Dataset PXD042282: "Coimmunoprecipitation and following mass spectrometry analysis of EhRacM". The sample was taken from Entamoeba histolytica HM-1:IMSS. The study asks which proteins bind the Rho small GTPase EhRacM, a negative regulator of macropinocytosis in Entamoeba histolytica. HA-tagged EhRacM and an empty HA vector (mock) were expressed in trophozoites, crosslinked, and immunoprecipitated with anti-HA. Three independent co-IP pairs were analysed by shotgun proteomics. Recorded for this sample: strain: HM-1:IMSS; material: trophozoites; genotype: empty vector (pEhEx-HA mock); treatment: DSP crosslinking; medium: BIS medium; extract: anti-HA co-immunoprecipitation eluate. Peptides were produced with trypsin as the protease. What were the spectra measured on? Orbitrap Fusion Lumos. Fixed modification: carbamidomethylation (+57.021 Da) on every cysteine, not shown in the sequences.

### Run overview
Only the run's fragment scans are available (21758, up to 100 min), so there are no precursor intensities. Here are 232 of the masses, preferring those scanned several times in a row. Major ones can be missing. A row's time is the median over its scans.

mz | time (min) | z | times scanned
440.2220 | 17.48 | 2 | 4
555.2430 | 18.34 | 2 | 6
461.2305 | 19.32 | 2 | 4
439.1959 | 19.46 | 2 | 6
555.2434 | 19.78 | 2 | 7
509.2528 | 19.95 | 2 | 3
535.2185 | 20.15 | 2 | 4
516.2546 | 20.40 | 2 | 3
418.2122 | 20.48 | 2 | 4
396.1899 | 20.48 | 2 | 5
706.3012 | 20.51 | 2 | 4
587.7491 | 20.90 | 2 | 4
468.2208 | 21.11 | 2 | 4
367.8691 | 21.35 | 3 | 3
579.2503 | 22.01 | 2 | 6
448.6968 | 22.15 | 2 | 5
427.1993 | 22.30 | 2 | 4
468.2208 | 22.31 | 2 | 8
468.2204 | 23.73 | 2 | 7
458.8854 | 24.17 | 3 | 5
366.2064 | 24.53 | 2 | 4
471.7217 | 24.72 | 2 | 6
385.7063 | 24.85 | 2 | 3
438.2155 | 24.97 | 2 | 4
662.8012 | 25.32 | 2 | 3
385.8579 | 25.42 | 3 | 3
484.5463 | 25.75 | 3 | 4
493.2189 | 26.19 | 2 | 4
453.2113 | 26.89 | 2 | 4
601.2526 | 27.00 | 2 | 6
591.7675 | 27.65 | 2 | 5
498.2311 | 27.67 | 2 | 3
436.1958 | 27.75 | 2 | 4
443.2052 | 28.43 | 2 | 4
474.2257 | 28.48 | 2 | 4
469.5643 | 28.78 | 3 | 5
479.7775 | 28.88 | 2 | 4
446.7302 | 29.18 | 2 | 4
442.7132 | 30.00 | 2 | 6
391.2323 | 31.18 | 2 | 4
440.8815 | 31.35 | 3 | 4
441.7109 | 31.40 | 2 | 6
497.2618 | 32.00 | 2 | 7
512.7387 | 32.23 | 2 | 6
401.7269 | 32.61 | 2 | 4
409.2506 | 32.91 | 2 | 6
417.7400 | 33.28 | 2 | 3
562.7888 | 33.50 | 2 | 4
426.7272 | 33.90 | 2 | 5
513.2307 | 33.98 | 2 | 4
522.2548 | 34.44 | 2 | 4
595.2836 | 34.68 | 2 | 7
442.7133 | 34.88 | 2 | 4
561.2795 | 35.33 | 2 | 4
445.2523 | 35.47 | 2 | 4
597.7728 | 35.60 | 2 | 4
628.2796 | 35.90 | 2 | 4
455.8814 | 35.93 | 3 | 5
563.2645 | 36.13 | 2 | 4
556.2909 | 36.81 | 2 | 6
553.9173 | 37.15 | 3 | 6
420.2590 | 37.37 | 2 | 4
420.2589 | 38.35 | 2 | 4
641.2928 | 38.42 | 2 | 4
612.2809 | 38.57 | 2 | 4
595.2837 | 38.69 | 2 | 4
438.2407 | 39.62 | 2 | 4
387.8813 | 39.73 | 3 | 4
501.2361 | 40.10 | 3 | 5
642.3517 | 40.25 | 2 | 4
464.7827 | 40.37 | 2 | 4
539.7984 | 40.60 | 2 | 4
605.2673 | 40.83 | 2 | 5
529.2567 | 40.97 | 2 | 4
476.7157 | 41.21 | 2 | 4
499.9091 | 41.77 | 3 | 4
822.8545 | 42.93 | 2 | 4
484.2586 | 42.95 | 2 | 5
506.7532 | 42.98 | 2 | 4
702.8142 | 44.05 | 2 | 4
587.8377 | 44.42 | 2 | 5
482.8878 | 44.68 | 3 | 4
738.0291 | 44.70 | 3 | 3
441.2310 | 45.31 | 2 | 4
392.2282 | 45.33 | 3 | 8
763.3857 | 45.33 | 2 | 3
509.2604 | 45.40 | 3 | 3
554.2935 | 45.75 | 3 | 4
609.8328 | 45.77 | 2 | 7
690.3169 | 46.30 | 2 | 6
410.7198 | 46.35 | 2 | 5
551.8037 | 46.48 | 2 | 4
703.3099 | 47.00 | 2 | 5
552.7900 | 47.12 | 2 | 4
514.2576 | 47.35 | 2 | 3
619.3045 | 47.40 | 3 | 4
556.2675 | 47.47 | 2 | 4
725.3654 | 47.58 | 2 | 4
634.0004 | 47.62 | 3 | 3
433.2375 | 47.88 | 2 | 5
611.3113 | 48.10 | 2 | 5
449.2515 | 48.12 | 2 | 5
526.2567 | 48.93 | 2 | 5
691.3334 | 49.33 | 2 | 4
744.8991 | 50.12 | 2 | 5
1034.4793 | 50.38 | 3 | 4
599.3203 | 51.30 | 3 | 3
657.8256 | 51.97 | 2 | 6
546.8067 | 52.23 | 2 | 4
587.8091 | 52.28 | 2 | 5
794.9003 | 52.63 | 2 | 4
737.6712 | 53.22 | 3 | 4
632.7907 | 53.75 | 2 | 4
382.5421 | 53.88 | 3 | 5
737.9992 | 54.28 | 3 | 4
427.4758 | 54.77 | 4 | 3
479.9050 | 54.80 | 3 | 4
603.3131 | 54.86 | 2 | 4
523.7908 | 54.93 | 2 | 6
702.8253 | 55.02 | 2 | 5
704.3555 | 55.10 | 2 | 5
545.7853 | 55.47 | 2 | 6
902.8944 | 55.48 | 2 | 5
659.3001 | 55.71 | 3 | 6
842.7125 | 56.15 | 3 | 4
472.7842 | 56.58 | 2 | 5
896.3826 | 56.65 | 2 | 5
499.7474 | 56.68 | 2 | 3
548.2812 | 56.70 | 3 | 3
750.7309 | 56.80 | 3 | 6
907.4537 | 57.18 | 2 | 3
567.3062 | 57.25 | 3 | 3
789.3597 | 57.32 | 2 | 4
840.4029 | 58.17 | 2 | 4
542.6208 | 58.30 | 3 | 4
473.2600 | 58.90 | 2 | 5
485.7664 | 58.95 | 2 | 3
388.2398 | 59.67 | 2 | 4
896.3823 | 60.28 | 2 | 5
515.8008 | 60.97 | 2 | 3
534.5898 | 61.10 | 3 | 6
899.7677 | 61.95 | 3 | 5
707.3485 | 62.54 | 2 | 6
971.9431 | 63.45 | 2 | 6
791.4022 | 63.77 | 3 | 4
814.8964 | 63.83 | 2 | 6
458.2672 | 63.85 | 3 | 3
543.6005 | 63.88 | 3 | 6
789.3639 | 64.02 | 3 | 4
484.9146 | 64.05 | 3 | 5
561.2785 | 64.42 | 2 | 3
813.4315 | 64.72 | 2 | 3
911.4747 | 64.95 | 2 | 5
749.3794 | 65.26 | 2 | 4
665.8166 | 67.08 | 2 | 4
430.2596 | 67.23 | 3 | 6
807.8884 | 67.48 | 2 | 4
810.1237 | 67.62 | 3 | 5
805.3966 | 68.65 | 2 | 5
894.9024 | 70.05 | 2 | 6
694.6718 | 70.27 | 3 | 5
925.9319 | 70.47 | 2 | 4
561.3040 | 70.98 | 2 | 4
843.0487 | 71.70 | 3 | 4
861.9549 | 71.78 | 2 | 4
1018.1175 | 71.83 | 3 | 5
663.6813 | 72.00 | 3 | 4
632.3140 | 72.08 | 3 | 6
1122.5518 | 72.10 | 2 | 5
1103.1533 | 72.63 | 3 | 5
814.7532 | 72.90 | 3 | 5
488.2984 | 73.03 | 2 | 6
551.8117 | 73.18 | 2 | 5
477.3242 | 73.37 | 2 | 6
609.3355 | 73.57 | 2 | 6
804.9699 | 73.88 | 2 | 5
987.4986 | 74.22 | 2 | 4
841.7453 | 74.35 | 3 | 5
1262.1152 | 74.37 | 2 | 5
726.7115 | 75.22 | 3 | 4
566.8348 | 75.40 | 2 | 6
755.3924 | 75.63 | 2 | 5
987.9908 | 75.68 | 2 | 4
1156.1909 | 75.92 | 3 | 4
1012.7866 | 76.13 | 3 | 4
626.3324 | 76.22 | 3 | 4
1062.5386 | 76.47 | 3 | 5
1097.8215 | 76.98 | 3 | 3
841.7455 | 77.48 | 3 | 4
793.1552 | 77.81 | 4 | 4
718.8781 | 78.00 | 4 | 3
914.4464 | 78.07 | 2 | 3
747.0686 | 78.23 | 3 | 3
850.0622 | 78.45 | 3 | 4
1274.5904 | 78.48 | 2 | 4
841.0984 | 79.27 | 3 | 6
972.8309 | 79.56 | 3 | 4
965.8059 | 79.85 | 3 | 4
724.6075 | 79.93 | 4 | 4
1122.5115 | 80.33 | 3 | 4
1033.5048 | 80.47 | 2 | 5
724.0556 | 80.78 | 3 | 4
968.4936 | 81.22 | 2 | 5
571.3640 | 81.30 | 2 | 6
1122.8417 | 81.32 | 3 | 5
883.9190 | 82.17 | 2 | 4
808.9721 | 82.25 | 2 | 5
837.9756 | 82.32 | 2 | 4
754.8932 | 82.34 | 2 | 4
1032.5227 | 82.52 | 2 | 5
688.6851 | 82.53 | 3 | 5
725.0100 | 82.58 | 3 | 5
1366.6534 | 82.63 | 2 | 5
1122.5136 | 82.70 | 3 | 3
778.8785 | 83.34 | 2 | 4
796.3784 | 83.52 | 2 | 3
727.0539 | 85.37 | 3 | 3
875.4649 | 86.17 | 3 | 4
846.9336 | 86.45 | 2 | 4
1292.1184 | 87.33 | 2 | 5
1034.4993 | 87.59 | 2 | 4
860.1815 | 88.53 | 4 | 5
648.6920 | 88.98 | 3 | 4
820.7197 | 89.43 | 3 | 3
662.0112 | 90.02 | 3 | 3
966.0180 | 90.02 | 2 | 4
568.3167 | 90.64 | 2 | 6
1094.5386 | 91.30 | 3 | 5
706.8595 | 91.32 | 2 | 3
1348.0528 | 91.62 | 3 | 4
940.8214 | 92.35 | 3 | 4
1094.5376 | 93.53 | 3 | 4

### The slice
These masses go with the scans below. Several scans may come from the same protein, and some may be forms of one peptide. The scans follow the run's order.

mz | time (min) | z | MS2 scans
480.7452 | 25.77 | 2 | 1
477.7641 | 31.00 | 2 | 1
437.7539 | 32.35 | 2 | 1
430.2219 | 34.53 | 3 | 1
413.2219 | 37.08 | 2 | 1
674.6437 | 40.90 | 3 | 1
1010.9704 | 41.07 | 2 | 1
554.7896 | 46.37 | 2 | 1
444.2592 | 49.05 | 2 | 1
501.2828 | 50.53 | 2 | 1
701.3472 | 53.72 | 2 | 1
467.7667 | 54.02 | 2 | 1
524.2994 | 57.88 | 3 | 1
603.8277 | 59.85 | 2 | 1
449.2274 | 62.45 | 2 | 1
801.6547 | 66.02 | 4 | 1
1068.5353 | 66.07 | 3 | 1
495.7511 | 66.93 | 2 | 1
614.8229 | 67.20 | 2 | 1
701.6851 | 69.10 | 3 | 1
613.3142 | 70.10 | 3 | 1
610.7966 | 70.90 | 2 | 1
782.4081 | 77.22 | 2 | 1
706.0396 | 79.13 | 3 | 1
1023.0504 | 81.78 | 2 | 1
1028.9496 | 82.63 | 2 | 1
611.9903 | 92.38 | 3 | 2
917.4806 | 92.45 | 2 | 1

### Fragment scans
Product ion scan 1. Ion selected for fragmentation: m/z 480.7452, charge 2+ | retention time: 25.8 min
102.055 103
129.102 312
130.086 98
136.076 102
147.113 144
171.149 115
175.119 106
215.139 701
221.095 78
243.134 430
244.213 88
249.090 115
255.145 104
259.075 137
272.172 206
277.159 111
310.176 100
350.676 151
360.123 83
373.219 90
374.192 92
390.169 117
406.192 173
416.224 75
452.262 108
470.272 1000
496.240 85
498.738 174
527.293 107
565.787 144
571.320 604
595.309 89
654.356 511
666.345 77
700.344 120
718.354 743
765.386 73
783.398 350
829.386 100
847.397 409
Peak identities: 102.055 [E immonium]; 175.119 [y1]; 215.139 [a2]; 221.095 [internal-M[+15.9949]T-CO]; 243.134 [b2]; 249.090 [internal-M[+15.9949]T]; 255.145 [y2-NH3]; 272.172 [y2]; 277.159 [y5-H2O++]; 350.676 [y6-H2O++]; 373.219 [y3]; 390.169 [b3]; 452.262 [y4-H2O]; 470.272 [y4]; 571.320 [y5]; 654.356 [y6-CH4SO]; 700.344 [y6-H2O]; 718.354 [y6]; 783.398 [y7-CH4SO]; 829.386 [y7-H2O]; 847.397 [y7]
Possible identities:
1. IEM[+15.9949]TPTPR - firm

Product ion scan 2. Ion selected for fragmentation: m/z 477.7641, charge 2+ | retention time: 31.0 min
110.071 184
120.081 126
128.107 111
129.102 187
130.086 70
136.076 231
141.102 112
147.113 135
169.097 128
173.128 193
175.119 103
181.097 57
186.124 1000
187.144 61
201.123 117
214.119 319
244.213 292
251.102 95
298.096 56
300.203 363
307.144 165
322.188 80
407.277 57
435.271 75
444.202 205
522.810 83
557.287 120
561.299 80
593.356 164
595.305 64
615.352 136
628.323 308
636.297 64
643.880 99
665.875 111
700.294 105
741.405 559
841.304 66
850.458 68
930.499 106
Peak identities: 110.071 [H immonium]; 129.102 [y1-H2O]; 130.086 [y1-NH3]; 147.113 [y1]; 186.124 [a2]; 214.119 [b2]; 298.096 [internal-HC]; 307.144 [y2]; 322.188 [internal-ALH]; 435.271 [internal-IALH]; 444.202 [y3]; 557.287 [y4]; 628.323 [y5]; 741.405 [y6]
Possible identities:
1. NVIALHCK - firm

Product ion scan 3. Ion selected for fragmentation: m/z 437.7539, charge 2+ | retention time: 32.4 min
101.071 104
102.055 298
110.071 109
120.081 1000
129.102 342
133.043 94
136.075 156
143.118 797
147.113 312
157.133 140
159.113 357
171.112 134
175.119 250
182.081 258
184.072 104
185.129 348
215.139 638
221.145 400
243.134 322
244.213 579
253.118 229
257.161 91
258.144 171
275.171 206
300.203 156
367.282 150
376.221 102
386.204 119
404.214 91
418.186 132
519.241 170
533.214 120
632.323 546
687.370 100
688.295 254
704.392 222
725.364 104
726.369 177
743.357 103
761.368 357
Peak identities: 101.071 [Q immonium]; 129.102 [y1-H2O]; 143.118 [a2]; 147.113 [y1]; 171.112 [b2]; 257.161 [a3]; 258.144 [y2-NH3]; 275.171 [y2]; 376.221 [y3]; 386.204 [b4]; 687.370 [y6-NH3]; 704.392 [y6]
Possible identities:
1. GLNTLTQK - firm

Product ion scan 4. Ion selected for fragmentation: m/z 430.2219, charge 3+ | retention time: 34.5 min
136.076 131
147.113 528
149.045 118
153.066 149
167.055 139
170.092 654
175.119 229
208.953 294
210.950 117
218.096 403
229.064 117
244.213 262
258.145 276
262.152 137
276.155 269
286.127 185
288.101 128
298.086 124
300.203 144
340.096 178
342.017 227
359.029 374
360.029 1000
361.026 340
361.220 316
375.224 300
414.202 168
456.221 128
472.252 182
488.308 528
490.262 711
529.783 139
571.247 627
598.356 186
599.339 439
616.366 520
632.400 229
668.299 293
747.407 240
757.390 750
Peak identities: 175.119 [y1]; 262.152 [y2]; 286.127 [b5-H2O++]; 361.220 [y3]; 456.221 [b4-H2O]; 472.252 [y4-H2O]; 490.262 [y4]; 529.783 [y9++]; 571.247 [b5-H2O]; 668.299 [b6-H2O]
Possible identities:
1. ETSRDPLEVSR - firm

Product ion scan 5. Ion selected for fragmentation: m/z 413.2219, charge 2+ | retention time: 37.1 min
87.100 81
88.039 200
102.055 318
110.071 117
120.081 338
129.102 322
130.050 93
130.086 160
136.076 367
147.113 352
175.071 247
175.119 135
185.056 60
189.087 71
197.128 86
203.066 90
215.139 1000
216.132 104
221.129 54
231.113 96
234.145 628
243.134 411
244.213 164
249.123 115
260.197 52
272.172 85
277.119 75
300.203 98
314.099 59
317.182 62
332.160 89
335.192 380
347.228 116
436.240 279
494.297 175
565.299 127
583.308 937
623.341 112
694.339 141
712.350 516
Peak identities: 102.055 [E immonium]; 120.081 [F immonium]; 129.102 [y1-H2O]; 130.086 [y1-NH3]; 147.113 [y1]; 189.087 [internal-TS]; 215.139 [a2]; 216.132 [y2-H2O]; 221.129 [internal-FT-CO]; 231.113 [internal-FT-H2O]; 234.145 [y2]; 243.134 [b2]; 249.123 [internal-FT]; 277.119 [internal-EF]; 317.182 [y3-H2O]; 335.192 [y3]; 436.240 [y4]; 565.299 [y5-H2O]; 583.308 [y5]; 694.339 [y6-H2O]; 712.350 [y6]
Possible identities:
1. LEFTTSK - firm

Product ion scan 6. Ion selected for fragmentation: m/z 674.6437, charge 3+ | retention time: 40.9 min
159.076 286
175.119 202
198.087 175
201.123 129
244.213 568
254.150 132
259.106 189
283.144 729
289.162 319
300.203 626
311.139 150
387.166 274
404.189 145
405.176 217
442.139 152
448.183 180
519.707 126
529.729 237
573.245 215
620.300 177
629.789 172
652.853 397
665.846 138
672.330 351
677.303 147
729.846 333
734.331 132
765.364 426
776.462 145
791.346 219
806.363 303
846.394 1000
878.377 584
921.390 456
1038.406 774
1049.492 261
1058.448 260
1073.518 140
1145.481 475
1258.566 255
Peak identities: 159.076 [b2]; 175.119 [y1]; 198.087 [b3-H2O]; 259.106 [internal-SGN]; 529.729 [y9++]; 573.245 [y10++]; 620.300 [y5]; 629.789 [y11++]; 729.846 [y13++]; 765.364 [y14++]; 806.363 [y7]; 921.390 [y8]; 1058.448 [y9]; 1145.481 [y10]; 1258.566 [y11]
Possible identities:
1. ASGNYATVISHN[+0.9840]ADNETTR - firm

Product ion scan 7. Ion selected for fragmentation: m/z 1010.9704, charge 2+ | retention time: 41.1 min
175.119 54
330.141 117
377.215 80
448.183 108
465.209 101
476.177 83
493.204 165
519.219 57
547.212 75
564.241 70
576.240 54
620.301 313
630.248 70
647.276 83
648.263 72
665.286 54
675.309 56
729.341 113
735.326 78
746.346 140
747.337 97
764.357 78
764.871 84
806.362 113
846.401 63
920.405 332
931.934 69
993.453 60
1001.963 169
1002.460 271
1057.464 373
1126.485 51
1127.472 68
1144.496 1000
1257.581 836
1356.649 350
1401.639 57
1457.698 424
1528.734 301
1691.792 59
Against scan 6, the neutral mass is about 0.98 Da lighter. The peaks in common include that scan's y1, y5 and y7. Shifted by that mass, divided by the ion's charge: that scan's y8 to 920.405, y9 to 1057.464, y10 to 1144.496, y11 to 1257.581, y14++ to 764.871.
Peak identities: 175.119 [y1]; 330.141 [b4]; 377.215 [y3]; 465.209 [a5]; 476.177 [b5-NH3]; 493.204 [b5]; 547.212 [b6-NH3]; 564.241 [b6]; 620.301 [y5]; 647.276 [b7-H2O]; 648.263 [b7-NH3]; 665.286 [b7]; 735.326 [y6]; 746.346 [b8-H2O]; 747.337 [b8-NH3]; 764.357 [b8]; 764.871 [y14++]; 806.362 [y7]; 846.401 [y15++]; 920.405 [y8]; 931.934 [y17++]; 1001.963 [precursor-H2O++]; 1002.460 [precursor-NH3++]; 1057.464 [y9]; 1126.485 [y10-H2O]; 1127.472 [y10-NH3]; 1144.496 [y10]; 1257.581 [y11]; 1356.649 [y12]; 1401.639 [b14]; 1457.698 [y13]; 1528.734 [y14]; 1691.792 [y15]
Possible identities:
1. ASGNYATVISHNADNETTR - firm

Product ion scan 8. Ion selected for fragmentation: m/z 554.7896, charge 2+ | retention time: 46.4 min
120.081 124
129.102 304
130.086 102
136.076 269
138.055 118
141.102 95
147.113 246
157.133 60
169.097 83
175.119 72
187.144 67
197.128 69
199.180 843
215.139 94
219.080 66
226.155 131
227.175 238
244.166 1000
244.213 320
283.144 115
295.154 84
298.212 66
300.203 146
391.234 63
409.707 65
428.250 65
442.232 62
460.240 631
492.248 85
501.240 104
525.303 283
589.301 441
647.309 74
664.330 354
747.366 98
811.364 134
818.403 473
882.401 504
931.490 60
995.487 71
Peak identities: 120.081 [F immonium]; 129.102 [y1-H2O]; 130.086 [y1-NH3]; 147.113 [y1]; 199.180 [a2]; 219.080 [internal-AM[+15.9949]]; 227.175 [b2]; 295.154 [y5-H2O++]; 298.212 [b3]; 442.232 [y4-H2O]; 460.240 [y4]; 589.301 [y5-H2O]; 647.309 [y6-NH3]; 664.330 [y6]; 747.366 [y7-CH4SO]; 811.364 [y7]; 818.403 [y8-CH4SO]; 882.401 [y8]; 931.490 [y9-CH4SO]; 995.487 [y9]
Possible identities:
1. IIAM[+15.9949]GFPSEK - firm

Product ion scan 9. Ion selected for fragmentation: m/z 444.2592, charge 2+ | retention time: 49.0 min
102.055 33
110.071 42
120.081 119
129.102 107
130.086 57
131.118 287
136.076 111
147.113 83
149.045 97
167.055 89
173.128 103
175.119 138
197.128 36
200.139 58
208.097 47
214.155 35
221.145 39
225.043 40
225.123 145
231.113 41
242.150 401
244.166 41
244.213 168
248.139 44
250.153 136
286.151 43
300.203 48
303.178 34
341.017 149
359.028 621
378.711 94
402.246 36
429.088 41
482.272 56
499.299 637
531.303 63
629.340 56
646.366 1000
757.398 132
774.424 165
Peak identities: 120.081 [F immonium]; 175.119 [y1]; 197.128 [internal-PV]; 214.155 [a2]; 225.123 [b2-NH3]; 242.150 [b2]; 250.153 [y4++]; 286.151 [y2-NH3]; 303.178 [y2]; 402.246 [y3]; 482.272 [y4-NH3]; 499.299 [y4]; 629.340 [y5-NH3]; 646.366 [y5]; 757.398 [y6-NH3]; 774.424 [y6]
Possible identities:
1. IQFPVQR - firm

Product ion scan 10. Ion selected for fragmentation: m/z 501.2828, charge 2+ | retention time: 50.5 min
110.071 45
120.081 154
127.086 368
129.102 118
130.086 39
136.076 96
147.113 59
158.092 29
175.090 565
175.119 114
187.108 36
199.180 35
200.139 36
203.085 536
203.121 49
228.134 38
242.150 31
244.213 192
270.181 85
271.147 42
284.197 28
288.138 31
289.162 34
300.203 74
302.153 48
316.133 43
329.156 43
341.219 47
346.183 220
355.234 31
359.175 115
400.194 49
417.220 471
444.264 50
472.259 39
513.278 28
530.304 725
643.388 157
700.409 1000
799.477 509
Peak identities: 158.092 [y1-NH3]; 175.090 [a2]; 175.119 [y1]; 203.085 [b2]; 242.150 [internal-IAG]; 270.181 [internal-VGI]; 284.197 [internal-GII]; 288.138 [internal-MVG]; 289.162 [y3]; 302.153 [b3]; 329.156 [y4-NH3]; 346.183 [y4]; 355.234 [internal-GIIA]; 359.175 [b4]; 400.194 [y5-NH3]; 417.220 [y5]; 444.264 [a5]; 472.259 [b5]; 513.278 [y6-NH3]; 530.304 [y6]; 643.388 [y7]; 700.409 [y8]; 799.477 [y9]
Possible identities:
1. AMVGIIAGGGR - firm

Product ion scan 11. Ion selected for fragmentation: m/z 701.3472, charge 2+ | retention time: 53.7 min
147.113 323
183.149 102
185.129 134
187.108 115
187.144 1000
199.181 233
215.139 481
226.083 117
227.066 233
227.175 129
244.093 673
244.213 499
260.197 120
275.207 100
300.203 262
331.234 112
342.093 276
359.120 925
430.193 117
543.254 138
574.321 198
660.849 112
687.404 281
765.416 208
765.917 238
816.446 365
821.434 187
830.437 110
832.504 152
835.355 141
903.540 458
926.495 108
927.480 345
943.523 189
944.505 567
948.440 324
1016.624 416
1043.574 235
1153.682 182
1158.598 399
Peak identities: 147.113 [y1]; 185.129 [internal-AL]; 226.083 [b2-H2O]; 227.066 [b2-NH3]; 244.093 [b2]; 260.197 [y2]; 331.234 [y3]; 342.093 [b3-NH3]; 359.120 [b3]; 574.321 [y5]; 687.404 [y6]; 816.446 [y7]; 926.495 [y8-H2O]; 927.480 [y8-NH3]; 944.505 [y8]; 1043.574 [y9]; 1158.598 [y10]
Possible identities:
1. DQDVQELNEALK - firm

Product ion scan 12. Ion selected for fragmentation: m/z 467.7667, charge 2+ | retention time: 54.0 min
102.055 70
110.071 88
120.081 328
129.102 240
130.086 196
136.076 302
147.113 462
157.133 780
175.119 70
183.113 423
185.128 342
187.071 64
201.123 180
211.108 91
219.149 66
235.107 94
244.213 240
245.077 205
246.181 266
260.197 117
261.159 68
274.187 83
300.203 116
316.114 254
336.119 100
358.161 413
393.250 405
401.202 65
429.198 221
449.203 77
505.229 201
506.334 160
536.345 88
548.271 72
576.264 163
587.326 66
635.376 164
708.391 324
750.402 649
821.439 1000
Peak identities: 102.055 [E immonium]; 120.081 [F immonium]; 129.102 [y1-H2O]; 130.086 [y1-NH3]; 147.113 [y1]; 157.133 [a2]; 185.128 [b2]; 187.071 [internal-AD]; 245.077 [internal-DE]; 246.181 [y2]; 261.159 [internal-IF]; 316.114 [internal-ADE]; 358.161 [internal-DEI]; 393.250 [y3]; 401.202 [a4]; 429.198 [b4]; 505.229 [internal-DEIF]; 506.334 [y4]; 635.376 [y5]; 750.402 [y6]; 821.439 [y7]
Possible identities:
1. IADEIFVK - firm

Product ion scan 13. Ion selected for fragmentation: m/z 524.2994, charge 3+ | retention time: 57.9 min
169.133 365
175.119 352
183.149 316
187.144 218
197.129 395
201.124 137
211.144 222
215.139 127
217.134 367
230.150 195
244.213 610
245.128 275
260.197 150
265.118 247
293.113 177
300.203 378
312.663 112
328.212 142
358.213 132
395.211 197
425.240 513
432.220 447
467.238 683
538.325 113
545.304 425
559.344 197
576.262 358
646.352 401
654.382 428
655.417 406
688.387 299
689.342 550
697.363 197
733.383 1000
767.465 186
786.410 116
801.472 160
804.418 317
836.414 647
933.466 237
Peak identities: 175.119 [y1]; 230.150 [b2]; 425.240 [internal-PVID]; 432.220 [y3]; 538.325 [internal-PVIDL]; 545.304 [y4]; 646.352 [y5]; 654.382 [b6]; 733.383 [y6]; 767.465 [b7]; 786.410 [y7-H2O]; 804.418 [y7]
Possible identities:
1. TKPVIDLASTIQER - firm

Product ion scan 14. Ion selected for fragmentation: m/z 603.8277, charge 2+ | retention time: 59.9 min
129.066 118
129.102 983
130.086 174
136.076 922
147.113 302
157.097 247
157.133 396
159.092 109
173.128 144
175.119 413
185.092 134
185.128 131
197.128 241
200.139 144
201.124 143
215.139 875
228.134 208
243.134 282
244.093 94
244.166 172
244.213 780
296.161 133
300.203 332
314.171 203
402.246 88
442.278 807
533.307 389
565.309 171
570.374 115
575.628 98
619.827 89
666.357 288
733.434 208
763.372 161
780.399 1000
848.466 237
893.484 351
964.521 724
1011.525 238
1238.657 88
Peak identities: 136.076 [Y immonium]; 157.133 [internal-IA-CO]; 175.119 [y1]; 185.128 [internal-IA]; 200.139 [internal-IN-CO]; 215.139 [a2]; 228.134 [internal-IN]; 243.134 [b2]; 296.161 [b3-H2O]; 314.171 [b3]; 402.246 [y3]; 565.309 [y4]; 666.357 [y5]; 763.372 [y6-NH3]; 780.399 [y6]; 893.484 [y7]; 964.521 [y8]
Possible identities:
1. EIAINTYLNR - firm
Probable second peptide in the scan: SPEM[+15.9949]INLYDYKPIGR, 3+, precursor 604.64. Ions: 185.092 [b2]; 442.278 [y4]; 570.374 [y5]; 733.434 [y6]; 848.466 [y7]; 1011.525 [y8]; 1238.657 [y10]

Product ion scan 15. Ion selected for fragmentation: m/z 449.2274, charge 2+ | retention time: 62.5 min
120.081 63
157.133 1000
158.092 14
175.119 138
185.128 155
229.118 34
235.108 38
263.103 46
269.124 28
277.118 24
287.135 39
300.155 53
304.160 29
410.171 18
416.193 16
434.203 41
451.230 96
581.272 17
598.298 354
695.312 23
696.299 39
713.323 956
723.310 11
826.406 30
Peak identities: 120.081 [F immonium]; 157.133 [a2]; 158.092 [y1-NH3]; 175.119 [y1]; 185.128 [b2]; 229.118 [internal-ID]; 235.108 [internal-DF-CO]; 263.103 [internal-DF]; 277.118 [internal-FE]; 287.135 [y2-NH3]; 300.155 [b3]; 304.160 [y2]; 410.171 [internal-DFF]; 434.203 [y3-NH3]; 451.230 [y3]; 581.272 [y4-NH3]; 598.298 [y4]; 695.312 [y5-H2O]; 696.299 [y5-NH3]; 713.323 [y5]; 826.406 [y6]
Possible identities:
1. AIDFFER - firm

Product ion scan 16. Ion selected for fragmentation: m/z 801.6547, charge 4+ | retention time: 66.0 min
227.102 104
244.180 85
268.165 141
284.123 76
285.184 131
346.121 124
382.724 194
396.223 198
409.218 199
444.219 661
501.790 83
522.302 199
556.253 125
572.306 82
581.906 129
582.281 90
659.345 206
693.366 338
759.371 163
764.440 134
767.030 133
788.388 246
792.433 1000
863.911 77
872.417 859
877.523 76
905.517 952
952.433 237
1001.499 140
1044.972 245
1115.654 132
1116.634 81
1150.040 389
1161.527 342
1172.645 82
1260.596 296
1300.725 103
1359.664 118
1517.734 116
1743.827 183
Peak identities: 227.102 [internal-PE]; 268.165 [internal-PIG]; 284.123 [internal-PEG]; 396.223 [internal-PIGQ]; 409.218 [b4]; 444.219 [y4]; 501.790 [b10++]; 522.302 [b5]; 556.253 [internal-PIGQC]; 659.345 [y6]; 693.366 [b7]; 759.371 [y14++]; 764.440 [a8]; 767.030 [y21+++]; 788.388 [y7]; 792.433 [b8]; 863.911 [y16-NH3++]; 872.417 [y16++]; 877.523 [a9]; 905.517 [b9]; 952.433 [y17++]; 1001.499 [y9]; 1044.972 [y19++]; 1115.654 [b11]; 1150.040 [y21++]; 1161.527 [y10]; 1260.596 [y11]; 1300.725 [b13]; 1359.664 [y12]; 1517.734 [y14]; 1743.827 [y16]
Possible identities:
1. ASLHIGNVLPIGQCPEGTVVCNVESKPGDR - firm

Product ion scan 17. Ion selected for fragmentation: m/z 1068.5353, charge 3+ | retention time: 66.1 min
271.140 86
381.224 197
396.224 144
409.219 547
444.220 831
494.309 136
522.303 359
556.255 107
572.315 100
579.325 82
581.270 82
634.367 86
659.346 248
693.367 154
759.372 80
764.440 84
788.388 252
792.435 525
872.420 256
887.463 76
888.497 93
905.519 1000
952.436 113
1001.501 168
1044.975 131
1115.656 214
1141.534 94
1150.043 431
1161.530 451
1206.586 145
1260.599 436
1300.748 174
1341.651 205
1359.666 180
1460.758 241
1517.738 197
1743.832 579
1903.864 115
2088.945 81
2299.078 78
The same neutral mass as scan 16, at another charge and at about the same time. Recurring here: that scan's y12, y14, y14++, y16, y16++, y17++, y19++ and y21++.
Peak identities: 271.140 [internal-GNV]; 381.224 [a4]; 396.224 [internal-PIGQ]; 409.219 [b4]; 444.220 [y4]; 494.309 [a5]; 522.303 [b5]; 556.255 [internal-PIGQC]; 572.315 [y5]; 579.325 [b6]; 581.270 [y10++]; 659.346 [y6]; 693.367 [b7]; 759.372 [y14++]; 764.440 [a8]; 788.388 [y7]; 792.435 [b8]; 872.420 [y16++]; 887.463 [y8]; 888.497 [b9-NH3]; 905.519 [b9]; 952.436 [y17++]; 1001.501 [y9]; 1044.975 [y19++]; 1115.656 [b11]; 1141.534 [y21-NH3++]; 1150.043 [y21++]; 1161.530 [y10]; 1206.586 [y22++]; 1260.599 [y11]; 1300.748 [b13]; 1341.651 [y25++]; 1359.666 [y12]; 1460.758 [b14]; 1517.738 [y14]; 1743.832 [y16]; 1903.864 [y17]; 2088.945 [y19]; 2299.078 [y21]
Possible identities:
1. ASLHIGNVLPIGQCPEGTVVCNVESKPGDR - firm

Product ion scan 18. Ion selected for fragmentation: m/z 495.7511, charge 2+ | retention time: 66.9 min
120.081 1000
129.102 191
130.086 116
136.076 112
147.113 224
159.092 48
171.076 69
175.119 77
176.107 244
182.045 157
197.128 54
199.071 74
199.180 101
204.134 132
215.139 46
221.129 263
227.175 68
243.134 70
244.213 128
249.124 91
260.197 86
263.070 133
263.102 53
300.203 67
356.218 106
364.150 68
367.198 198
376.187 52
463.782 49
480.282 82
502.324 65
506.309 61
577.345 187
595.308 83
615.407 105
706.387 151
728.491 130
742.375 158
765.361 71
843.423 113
Peak identities: 120.081 [F immonium]; 129.102 [y1-H2O]; 130.086 [y1-NH3]; 136.076 [Y immonium]; 147.113 [y1]; 204.134 [y2]; 221.129 [a2]; 249.124 [b2]; 263.102 [internal-FD]; 364.150 [internal-TFD]; 367.198 [y3]; 376.187 [internal-FDI]; 480.282 [y4]; 595.308 [y5]; 742.375 [y6]; 843.423 [y7]
Possible identities:
1. FTFDIYGK - firm

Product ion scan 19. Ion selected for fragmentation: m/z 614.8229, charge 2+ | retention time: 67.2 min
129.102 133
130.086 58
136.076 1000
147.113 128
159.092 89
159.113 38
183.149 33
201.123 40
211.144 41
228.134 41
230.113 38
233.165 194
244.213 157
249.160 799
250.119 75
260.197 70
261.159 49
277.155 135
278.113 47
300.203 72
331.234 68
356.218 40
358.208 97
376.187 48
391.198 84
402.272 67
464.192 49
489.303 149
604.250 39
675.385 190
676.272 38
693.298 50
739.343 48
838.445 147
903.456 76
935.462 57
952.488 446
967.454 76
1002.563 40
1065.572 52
Peak identities: 129.102 [y1-H2O]; 130.086 [y1-NH3]; 136.076 [Y immonium]; 147.113 [y1]; 159.092 [W immonium]; 228.134 [internal-IN]; 230.113 [internal-SAA]; 249.160 [a2]; 250.119 [internal-NY-CO]; 260.197 [y2]; 277.155 [b2]; 278.113 [internal-NY]; 331.234 [y3]; 391.198 [b3]; 402.272 [y4]; 464.192 [internal-NYW]; 489.303 [y5]; 675.385 [y6]; 838.445 [y7]; 935.462 [y8-NH3]; 952.488 [y8]; 1065.572 [y9]
Possible identities:
1. YINYWSAALK - firm

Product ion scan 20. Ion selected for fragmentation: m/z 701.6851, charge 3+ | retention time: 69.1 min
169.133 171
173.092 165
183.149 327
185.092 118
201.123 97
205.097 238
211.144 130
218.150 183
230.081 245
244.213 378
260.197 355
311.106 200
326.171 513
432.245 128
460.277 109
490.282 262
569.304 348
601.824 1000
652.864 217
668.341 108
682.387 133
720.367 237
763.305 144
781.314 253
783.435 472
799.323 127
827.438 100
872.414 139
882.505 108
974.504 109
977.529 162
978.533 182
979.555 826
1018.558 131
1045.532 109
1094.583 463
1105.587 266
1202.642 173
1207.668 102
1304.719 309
Peak identities: 183.149 [internal-PI-CO]; 201.123 [internal-VT]; 205.097 [b2]; 211.144 [internal-PI]; 260.197 [y2]; 326.171 [internal-PID]; 432.245 [y4]; 490.282 [y9++]; 569.304 [y5]; 652.864 [y12++]; 682.387 [y6]; 781.314 [b8-H2O]; 783.435 [y7]; 799.323 [b8]; 882.505 [y8]; 979.555 [y9]; 1094.583 [y10]; 1207.668 [y11]; 1304.719 [y12]
Possible identities:
1. FGTDGSSFPIDPVTIHGDIK - firm

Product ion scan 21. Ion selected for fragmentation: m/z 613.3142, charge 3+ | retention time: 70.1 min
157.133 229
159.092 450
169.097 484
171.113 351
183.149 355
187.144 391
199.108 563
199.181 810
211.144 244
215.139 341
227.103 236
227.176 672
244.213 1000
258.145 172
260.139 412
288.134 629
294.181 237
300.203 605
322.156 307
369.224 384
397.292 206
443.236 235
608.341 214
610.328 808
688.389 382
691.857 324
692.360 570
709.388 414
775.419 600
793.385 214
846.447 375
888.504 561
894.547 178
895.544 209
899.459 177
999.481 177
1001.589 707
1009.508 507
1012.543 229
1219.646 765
Peak identities: 159.092 [W immonium]; 169.097 [b2]; 294.181 [y2]; 608.341 [y5]; 610.328 [y10++]; 691.857 [y11++]; 692.360 [y6-NH3]; 709.388 [y6]; 846.447 [y7]; 1009.508 [y8]; 1219.646 [y10]
Possible identities:
1. APTWYPIYHTSLNFK - firm

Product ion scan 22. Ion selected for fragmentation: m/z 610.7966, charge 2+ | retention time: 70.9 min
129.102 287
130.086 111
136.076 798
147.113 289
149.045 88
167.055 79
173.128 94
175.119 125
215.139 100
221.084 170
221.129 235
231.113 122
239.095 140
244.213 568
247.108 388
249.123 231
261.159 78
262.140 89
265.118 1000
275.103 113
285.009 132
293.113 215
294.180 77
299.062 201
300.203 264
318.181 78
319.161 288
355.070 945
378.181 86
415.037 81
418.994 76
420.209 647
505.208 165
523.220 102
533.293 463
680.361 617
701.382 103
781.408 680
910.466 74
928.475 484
Peak identities: 129.102 [y1-H2O]; 130.086 [y1-NH3]; 136.076 [Y immonium]; 147.113 [y1]; 215.139 [internal-LT]; 221.129 [internal-FT-CO]; 231.113 [internal-FT-H2O]; 249.123 [internal-FT]; 261.159 [internal-FL]; 262.140 [y2]; 265.118 [a2]; 275.103 [b2-H2O]; 293.113 [b2]; 319.161 [y3]; 420.209 [y4]; 523.220 [b4-H2O]; 533.293 [y5]; 680.361 [y6]; 781.408 [y7]; 910.466 [y8-H2O]; 928.475 [y8]
Possible identities:
1. EYFTFLTGDK - firm

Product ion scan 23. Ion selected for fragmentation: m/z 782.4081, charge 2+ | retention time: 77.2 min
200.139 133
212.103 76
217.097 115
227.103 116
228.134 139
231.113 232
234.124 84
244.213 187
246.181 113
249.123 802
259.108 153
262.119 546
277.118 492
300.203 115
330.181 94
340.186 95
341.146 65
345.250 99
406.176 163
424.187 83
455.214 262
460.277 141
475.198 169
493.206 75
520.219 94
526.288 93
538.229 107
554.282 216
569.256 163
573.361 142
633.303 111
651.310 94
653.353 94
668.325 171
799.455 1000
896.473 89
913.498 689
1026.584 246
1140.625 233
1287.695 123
Peak identities: 200.139 [internal-NI-CO]; 212.103 [internal-NP]; 227.103 [internal-PE]; 228.134 [internal-NI]; 234.124 [internal-FN-CO]; 246.181 [y2]; 249.123 [a2]; 259.108 [b2-H2O]; 262.119 [internal-FN]; 277.118 [b2]; 340.186 [internal-PEL]; 341.146 [internal-NPE]; 345.250 [y3]; 406.176 [b3-H2O]; 424.187 [b3]; 455.214 [internal-PELD]; 460.277 [y4]; 520.219 [b4-H2O]; 538.229 [b4]; 554.282 [internal-PELDV]; 573.361 [y5]; 633.303 [b5-H2O]; 651.310 [b5]; 653.353 [internal-PELDVV]; 799.455 [y7]; 896.473 [y8-NH3]; 913.498 [y8]; 1026.584 [y9]; 1140.625 [y10]; 1287.695 [y11]
Possible identities:
1. EFFNINPELDVVK - firm

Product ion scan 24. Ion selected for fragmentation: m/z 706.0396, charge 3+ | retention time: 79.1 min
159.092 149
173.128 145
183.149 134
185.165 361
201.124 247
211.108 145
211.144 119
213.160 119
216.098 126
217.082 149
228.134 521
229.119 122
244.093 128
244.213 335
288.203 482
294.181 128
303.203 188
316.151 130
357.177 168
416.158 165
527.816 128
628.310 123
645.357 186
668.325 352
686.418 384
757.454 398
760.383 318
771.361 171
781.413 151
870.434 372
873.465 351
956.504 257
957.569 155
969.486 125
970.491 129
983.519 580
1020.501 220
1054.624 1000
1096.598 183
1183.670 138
Peak identities: 185.165 [a2]; 213.160 [b2]; 303.203 [y3]; 416.158 [internal-DYH]; 628.310 [b5]; 645.357 [y6]; 760.383 [y7]; 870.434 [b7]; 873.465 [y8]; 956.504 [y9-CH4SO]; 983.519 [b8]; 1020.501 [y9]; 1096.598 [b9]
Possible identities:
1. VLDYHIELIM[+15.9949]LDNLDGVK - firm
Probable second peptide in the scan: LNEPSLAGLIDIR, 2+, precursor 705.90. Ions: 228.134 [b2]; 288.203 [y2]; 357.177 [b3]; 686.418 [y6]; 757.454 [y7]; 957.569 [y9]; 1054.624 [y10]; 1183.670 [y11]

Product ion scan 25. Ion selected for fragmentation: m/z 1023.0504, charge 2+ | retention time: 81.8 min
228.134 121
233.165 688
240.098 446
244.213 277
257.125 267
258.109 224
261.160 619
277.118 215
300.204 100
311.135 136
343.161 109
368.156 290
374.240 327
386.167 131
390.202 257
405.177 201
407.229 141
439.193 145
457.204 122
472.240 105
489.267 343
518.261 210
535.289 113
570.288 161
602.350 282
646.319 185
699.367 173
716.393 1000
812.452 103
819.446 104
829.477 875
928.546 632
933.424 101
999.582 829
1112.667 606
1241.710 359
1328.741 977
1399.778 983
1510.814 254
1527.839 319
Peak identities: 228.134 [internal-IN]; 233.165 [a2]; 240.098 [internal-EQ-H2O]; 257.125 [internal-QQ]; 258.109 [internal-EQ]; 261.160 [b2]; 277.118 [internal-FE]; 343.161 [internal-NLD]; 368.156 [internal-EQQ-H2O]; 374.240 [y3]; 386.167 [internal-EQQ]; 390.202 [b3]; 405.177 [internal-FEQ]; 457.204 [internal-EQQA]; 472.240 [y4-NH3]; 489.267 [y4]; 518.261 [b4]; 602.350 [y5]; 646.319 [b5]; 699.367 [y6-NH3]; 716.393 [y6]; 812.452 [y7-NH3]; 819.446 [y15-H2O++]; 829.477 [y7]; 928.546 [y8]; 933.424 [b8]; 999.582 [y9]; 1112.667 [y10]; 1241.710 [y11]; 1328.741 [y12]; 1399.778 [y13]; 1510.814 [y14-NH3]; 1527.839 [y14]
Possible identities:
1. LFEQQASELAVINLDNLK - firm

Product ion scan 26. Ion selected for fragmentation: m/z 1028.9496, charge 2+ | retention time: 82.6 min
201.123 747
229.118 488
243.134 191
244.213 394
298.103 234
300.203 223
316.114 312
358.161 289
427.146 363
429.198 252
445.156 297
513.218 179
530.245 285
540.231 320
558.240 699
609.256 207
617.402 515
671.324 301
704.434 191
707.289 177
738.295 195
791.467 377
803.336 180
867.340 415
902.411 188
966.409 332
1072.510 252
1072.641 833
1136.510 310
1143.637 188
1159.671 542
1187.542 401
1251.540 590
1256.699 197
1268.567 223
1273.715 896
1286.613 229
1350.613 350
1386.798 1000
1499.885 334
Peak identities: 201.123 [a2]; 229.118 [b2]; 358.161 [b3]; 609.256 [y5]; 707.289 [b6]; 738.295 [y6]; 803.336 [y7-CH4SO]; 867.340 [y7]; 902.411 [y8-CH4SO]; 966.409 [y8]; 1072.510 [y10-CH4SO]; 1136.510 [y10]; 1187.542 [y11-CH4SO]; 1251.540 [y11]; 1286.613 [y12-CH4SO]; 1350.613 [y12]
Possible identities:
1. DLESDFVDGLVEEM[+15.9949]GEEK - firm
Probable second peptide in the scan: EGEELIINSPAISSPIFLK, 2+, precursor 1029.06. Ions: 316.114 [b3]; 445.156 [b4]; 558.240 [b5]; 617.402 [y5]; 671.324 [b6]; 704.434 [y6]; 791.467 [y7]; 1072.641 [y10]; 1159.671 [y11]; 1273.715 [y12]; 1386.798 [y13]; 1499.885 [y14]

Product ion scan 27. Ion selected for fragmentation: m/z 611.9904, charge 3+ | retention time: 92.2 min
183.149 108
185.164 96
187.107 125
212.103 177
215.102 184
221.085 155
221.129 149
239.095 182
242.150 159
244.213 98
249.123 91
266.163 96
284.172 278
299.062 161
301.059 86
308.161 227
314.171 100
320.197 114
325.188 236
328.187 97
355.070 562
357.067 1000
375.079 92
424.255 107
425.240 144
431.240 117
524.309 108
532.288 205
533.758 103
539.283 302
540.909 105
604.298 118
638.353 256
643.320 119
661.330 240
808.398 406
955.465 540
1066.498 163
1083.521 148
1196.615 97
Peak identities: 187.107 [internal-VD-CO]; 212.103 [b2]; 215.102 [internal-VD]; 221.129 [internal-TF-CO]; 242.150 [internal-LQ]; 249.123 [internal-TF]; 266.163 [y2-H2O]; 284.172 [y2]; 308.161 [b3-NH3]; 314.171 [internal-VDV]; 325.188 [b3]; 328.187 [internal-LVD]; 424.255 [b4]; 425.240 [internal-PLVD]; 431.240 [y3]; 524.309 [internal-PLVDV]; 532.288 [y4]; 533.758 [y8-NH3++]; 539.283 [b5]; 638.353 [b6]; 643.320 [y5-H2O]; 661.330 [y5]; 808.398 [y6]; 955.465 [y7]; 1066.498 [y8-NH3]; 1083.521 [y8]; 1196.615 [y9]
Possible identities:
1. NPLVDVLQFFETFHK - firm

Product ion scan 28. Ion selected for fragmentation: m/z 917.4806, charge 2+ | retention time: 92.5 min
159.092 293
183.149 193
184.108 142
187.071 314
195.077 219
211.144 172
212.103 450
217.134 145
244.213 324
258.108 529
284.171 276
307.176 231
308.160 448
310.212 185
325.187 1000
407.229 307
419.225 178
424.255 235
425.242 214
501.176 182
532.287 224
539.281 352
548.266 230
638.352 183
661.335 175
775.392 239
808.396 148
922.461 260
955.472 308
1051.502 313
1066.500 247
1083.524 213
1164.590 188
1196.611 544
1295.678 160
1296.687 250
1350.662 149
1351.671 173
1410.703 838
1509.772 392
The same neutral mass as scan 27, at another charge and at about the same time. Recurring here: that scan's b6, y2, y4, y5, y6, y7, y8 and y9.
Peak identities: 183.149 [internal-PL-CO]; 184.108 [a2]; 195.077 [b2-NH3]; 211.144 [internal-PL]; 212.103 [b2]; 284.171 [y2]; 307.176 [b3-H2O]; 308.160 [b3-NH3]; 310.212 [internal-PLV]; 325.187 [b3]; 407.229 [b4-NH3]; 424.255 [b4]; 425.242 [internal-PLVD]; 532.287 [y4]; 539.281 [b5]; 638.352 [b6]; 661.335 [y5]; 808.396 [y6]; 955.472 [y7]; 1066.500 [y8-NH3]; 1083.524 [y8]; 1196.611 [y9]; 1295.678 [y10]; 1296.687 [y10 isotope]; 1410.703 [y11]; 1509.772 [y12]
Possible identities:
1. NPLVDVLQFFETFHK - firm
Probable second peptide in the scan: DAAISAGAPENCIQWIEFGGIEASNK, 3+, precursor 916.77. Ions: 187.071 [b2]; 258.108 [b3]; 419.225 [y4]; 548.266 [y5]; 775.392 [y8]; 922.461 [y9]; 1051.502 [y10]; 1164.590 [y11]; 1350.662 [y12]

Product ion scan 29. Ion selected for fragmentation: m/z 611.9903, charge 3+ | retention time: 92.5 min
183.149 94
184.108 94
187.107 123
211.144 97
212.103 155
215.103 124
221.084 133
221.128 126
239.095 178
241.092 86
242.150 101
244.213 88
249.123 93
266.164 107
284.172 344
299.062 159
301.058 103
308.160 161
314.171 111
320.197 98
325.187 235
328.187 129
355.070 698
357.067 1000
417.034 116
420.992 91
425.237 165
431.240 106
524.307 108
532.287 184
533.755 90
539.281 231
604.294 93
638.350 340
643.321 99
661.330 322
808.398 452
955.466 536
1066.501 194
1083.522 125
The same precursor as scan 27 and at about the same time. The peaks in common include that scan's b6, y2, y3, y4, y5, y6, y7 and y8.
Peak identities: 183.149 [internal-PL-CO]; 184.108 [a2]; 187.107 [internal-VD-CO]; 211.144 [internal-PL]; 212.103 [b2]; 215.103 [internal-VD]; 221.128 [internal-TF-CO]; 242.150 [internal-LQ]; 249.123 [internal-TF]; 284.172 [y2]; 308.160 [b3-NH3]; 314.171 [internal-VDV]; 325.187 [b3]; 328.187 [internal-LVD]; 425.237 [internal-PLVD]; 431.240 [y3]; 524.307 [internal-PLVDV]; 532.287 [y4]; 533.755 [y8-NH3++]; 539.281 [b5]; 638.350 [b6]; 643.321 [y5-H2O]; 661.330 [y5]; 808.398 [y6]; 955.466 [y7]; 1066.501 [y8-NH3]; 1083.522 [y8]
Possible identities:
1. NPLVDVLQFFETFHK - firm

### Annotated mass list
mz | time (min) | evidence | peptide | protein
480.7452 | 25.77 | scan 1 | IEM[+15.9949]TPTPR | Phosphatidylinositol 3,4,5-trisphosphate 3-phosphatase and dual-specificity protein phosphatase PTEN (C4LVB8)
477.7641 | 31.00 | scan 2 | NVIALHCK | Phosphatidylinositol 3,4,5-trisphosphate 3-phosphatase and dual-specificity protein phosphatase PTEN (C4LVB8)
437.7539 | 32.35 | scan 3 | GLNTLTQK | Pescadillo homolog (C4M0Q1)
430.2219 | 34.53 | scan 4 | ETSRDPLEVSR | Phosphatidylinositol 3,4,5-trisphosphate 3-phosphatase and dual-specificity protein phosphatase PTEN (C4LVB8)
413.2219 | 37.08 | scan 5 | LEFTTSK | Phosphatidylinositol 3,4,5-trisphosphate 3-phosphatase and dual-specificity protein phosphatase PTEN (C4LVB8)
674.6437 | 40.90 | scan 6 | ASGNYATVISHN[+0.9840]ADNETTR | RPL8
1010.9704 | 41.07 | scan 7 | ASGNYATVISHNADNETTR | RPL8
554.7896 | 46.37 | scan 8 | IIAM[+15.9949]GFPSEK | Phosphatidylinositol 3,4,5-trisphosphate 3-phosphatase and dual-specificity protein phosphatase PTEN (C4LVB8)
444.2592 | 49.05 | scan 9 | IQFPVQR | Phosphatidylinositol 3,4,5-trisphosphate 3-phosphatase and dual-specificity protein phosphatase PTEN (C4LVB8)
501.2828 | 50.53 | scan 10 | AMVGIIAGGGR | RPL8
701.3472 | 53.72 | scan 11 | DQDVQELNEALK | Pescadillo homolog (C4M0Q1)
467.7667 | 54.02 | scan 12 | IADEIFVK | Phosphatidylinositol 3,4,5-trisphosphate 3-phosphatase and dual-specificity protein phosphatase PTEN (C4LVB8)
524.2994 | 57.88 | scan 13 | TKPVIDLASTIQER | Pescadillo homolog (C4M0Q1)
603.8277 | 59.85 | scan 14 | EIAINTYLNR | Phosphatidylinositol 3,4,5-trisphosphate 3-phosphatase and dual-specificity protein phosphatase PTEN (C4LVB8)
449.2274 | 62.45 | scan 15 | AIDFFER | RPL8
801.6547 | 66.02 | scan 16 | ASLHIGNVLPIGQCPEGTVVCNVESKPGDR | RPL8
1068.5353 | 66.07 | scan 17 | ASLHIGNVLPIGQCPEGTVVCNVESKPGDR | RPL8
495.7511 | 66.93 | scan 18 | FTFDIYGK | PH domain containing protein (C4M2W2)
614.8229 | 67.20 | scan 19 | YINYWSAALK | Phosphatidylinositol 3,4,5-trisphosphate 3-phosphatase and dual-specificity protein phosphatase PTEN (C4LVB8)
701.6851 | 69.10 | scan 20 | FGTDGSSFPIDPVTIHGDIK | Phosphatidylinositol 3,4,5-trisphosphate 3-phosphatase and dual-specificity protein phosphatase PTEN (C4LVB8)
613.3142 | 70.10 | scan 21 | APTWYPIYHTSLNFK | Phosphatidylinositol 3,4,5-trisphosphate 3-phosphatase and dual-specificity protein phosphatase PTEN (C4LVB8)
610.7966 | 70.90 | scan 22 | EYFTFLTGDK | PH domain containing protein (C4M2W2)
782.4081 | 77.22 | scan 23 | EFFNINPELDVVK | Phosphatidylinositol 3,4,5-trisphosphate 3-phosphatase and dual-specificity protein phosphatase PTEN (C4LVB8)
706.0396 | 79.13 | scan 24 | VLDYHIELIM[+15.9949]LDNLDGVK | Phosphatidylinositol 3,4,5-trisphosphate 3-phosphatase and dual-specificity protein phosphatase PTEN (C4LVB8)
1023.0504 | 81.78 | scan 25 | LFEQQASELAVINLDNLK | Phosphatidylinositol 3,4,5-trisphosphate 3-phosphatase and dual-specificity protein phosphatase PTEN (C4LVB8)
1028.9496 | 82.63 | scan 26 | DLESDFVDGLVEEM[+15.9949]GEEK | Pescadillo homolog (C4M0Q1)
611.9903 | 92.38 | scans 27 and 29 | NPLVDVLQFFETFHK | Phosphatidylinositol 3,4,5-trisphosphate 3-phosphatase and dual-specificity protein phosphatase PTEN (C4LVB8)
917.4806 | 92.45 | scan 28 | NPLVDVLQFFETFHK | Phosphatidylinositol 3,4,5-trisphosphate 3-phosphatase and dual-specificity protein phosphatase PTEN (C4LVB8)

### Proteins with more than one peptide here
- Scans 1, 2, 4, 5, 8, 9, 12, 14, 19, 20, 21, 23, 24, 25, 27, 28 and 29: 15 peptides of Phosphatidylinositol 3,4,5-trisphosphate 3-phosphatase and dual-specificity protein phosphatase PTEN (EHI_197010, C4LVB8). These scans cover residues 47-56, 63-77, 134-141, 190-199, 214-229, 305-331, 444-458, 468-498, 517-552 and 673-682 of its 781 residues.
- Scans 3, 11, 13 and 26: 4 peptides of Pescadillo homolog (EHI_009860, C4M0Q1). These scans cover residues 60-67, 116-129, 285-296 and 465-482 of its 545 residues.
- Scans 6, 7, 10, 15, 16 and 17: 4 peptides of Large ribosomal subunit protein uL2 (RPL8, O15574). These scans cover residues 31-37, 94-123, 129-147 and 164-174 of its 257 residues.
- Scans 18 and 22: 2 peptides of PH domain containing protein (EHI_188950, C4M2W2). These scans cover residues 262-271 and 422-429 of its 553 residues.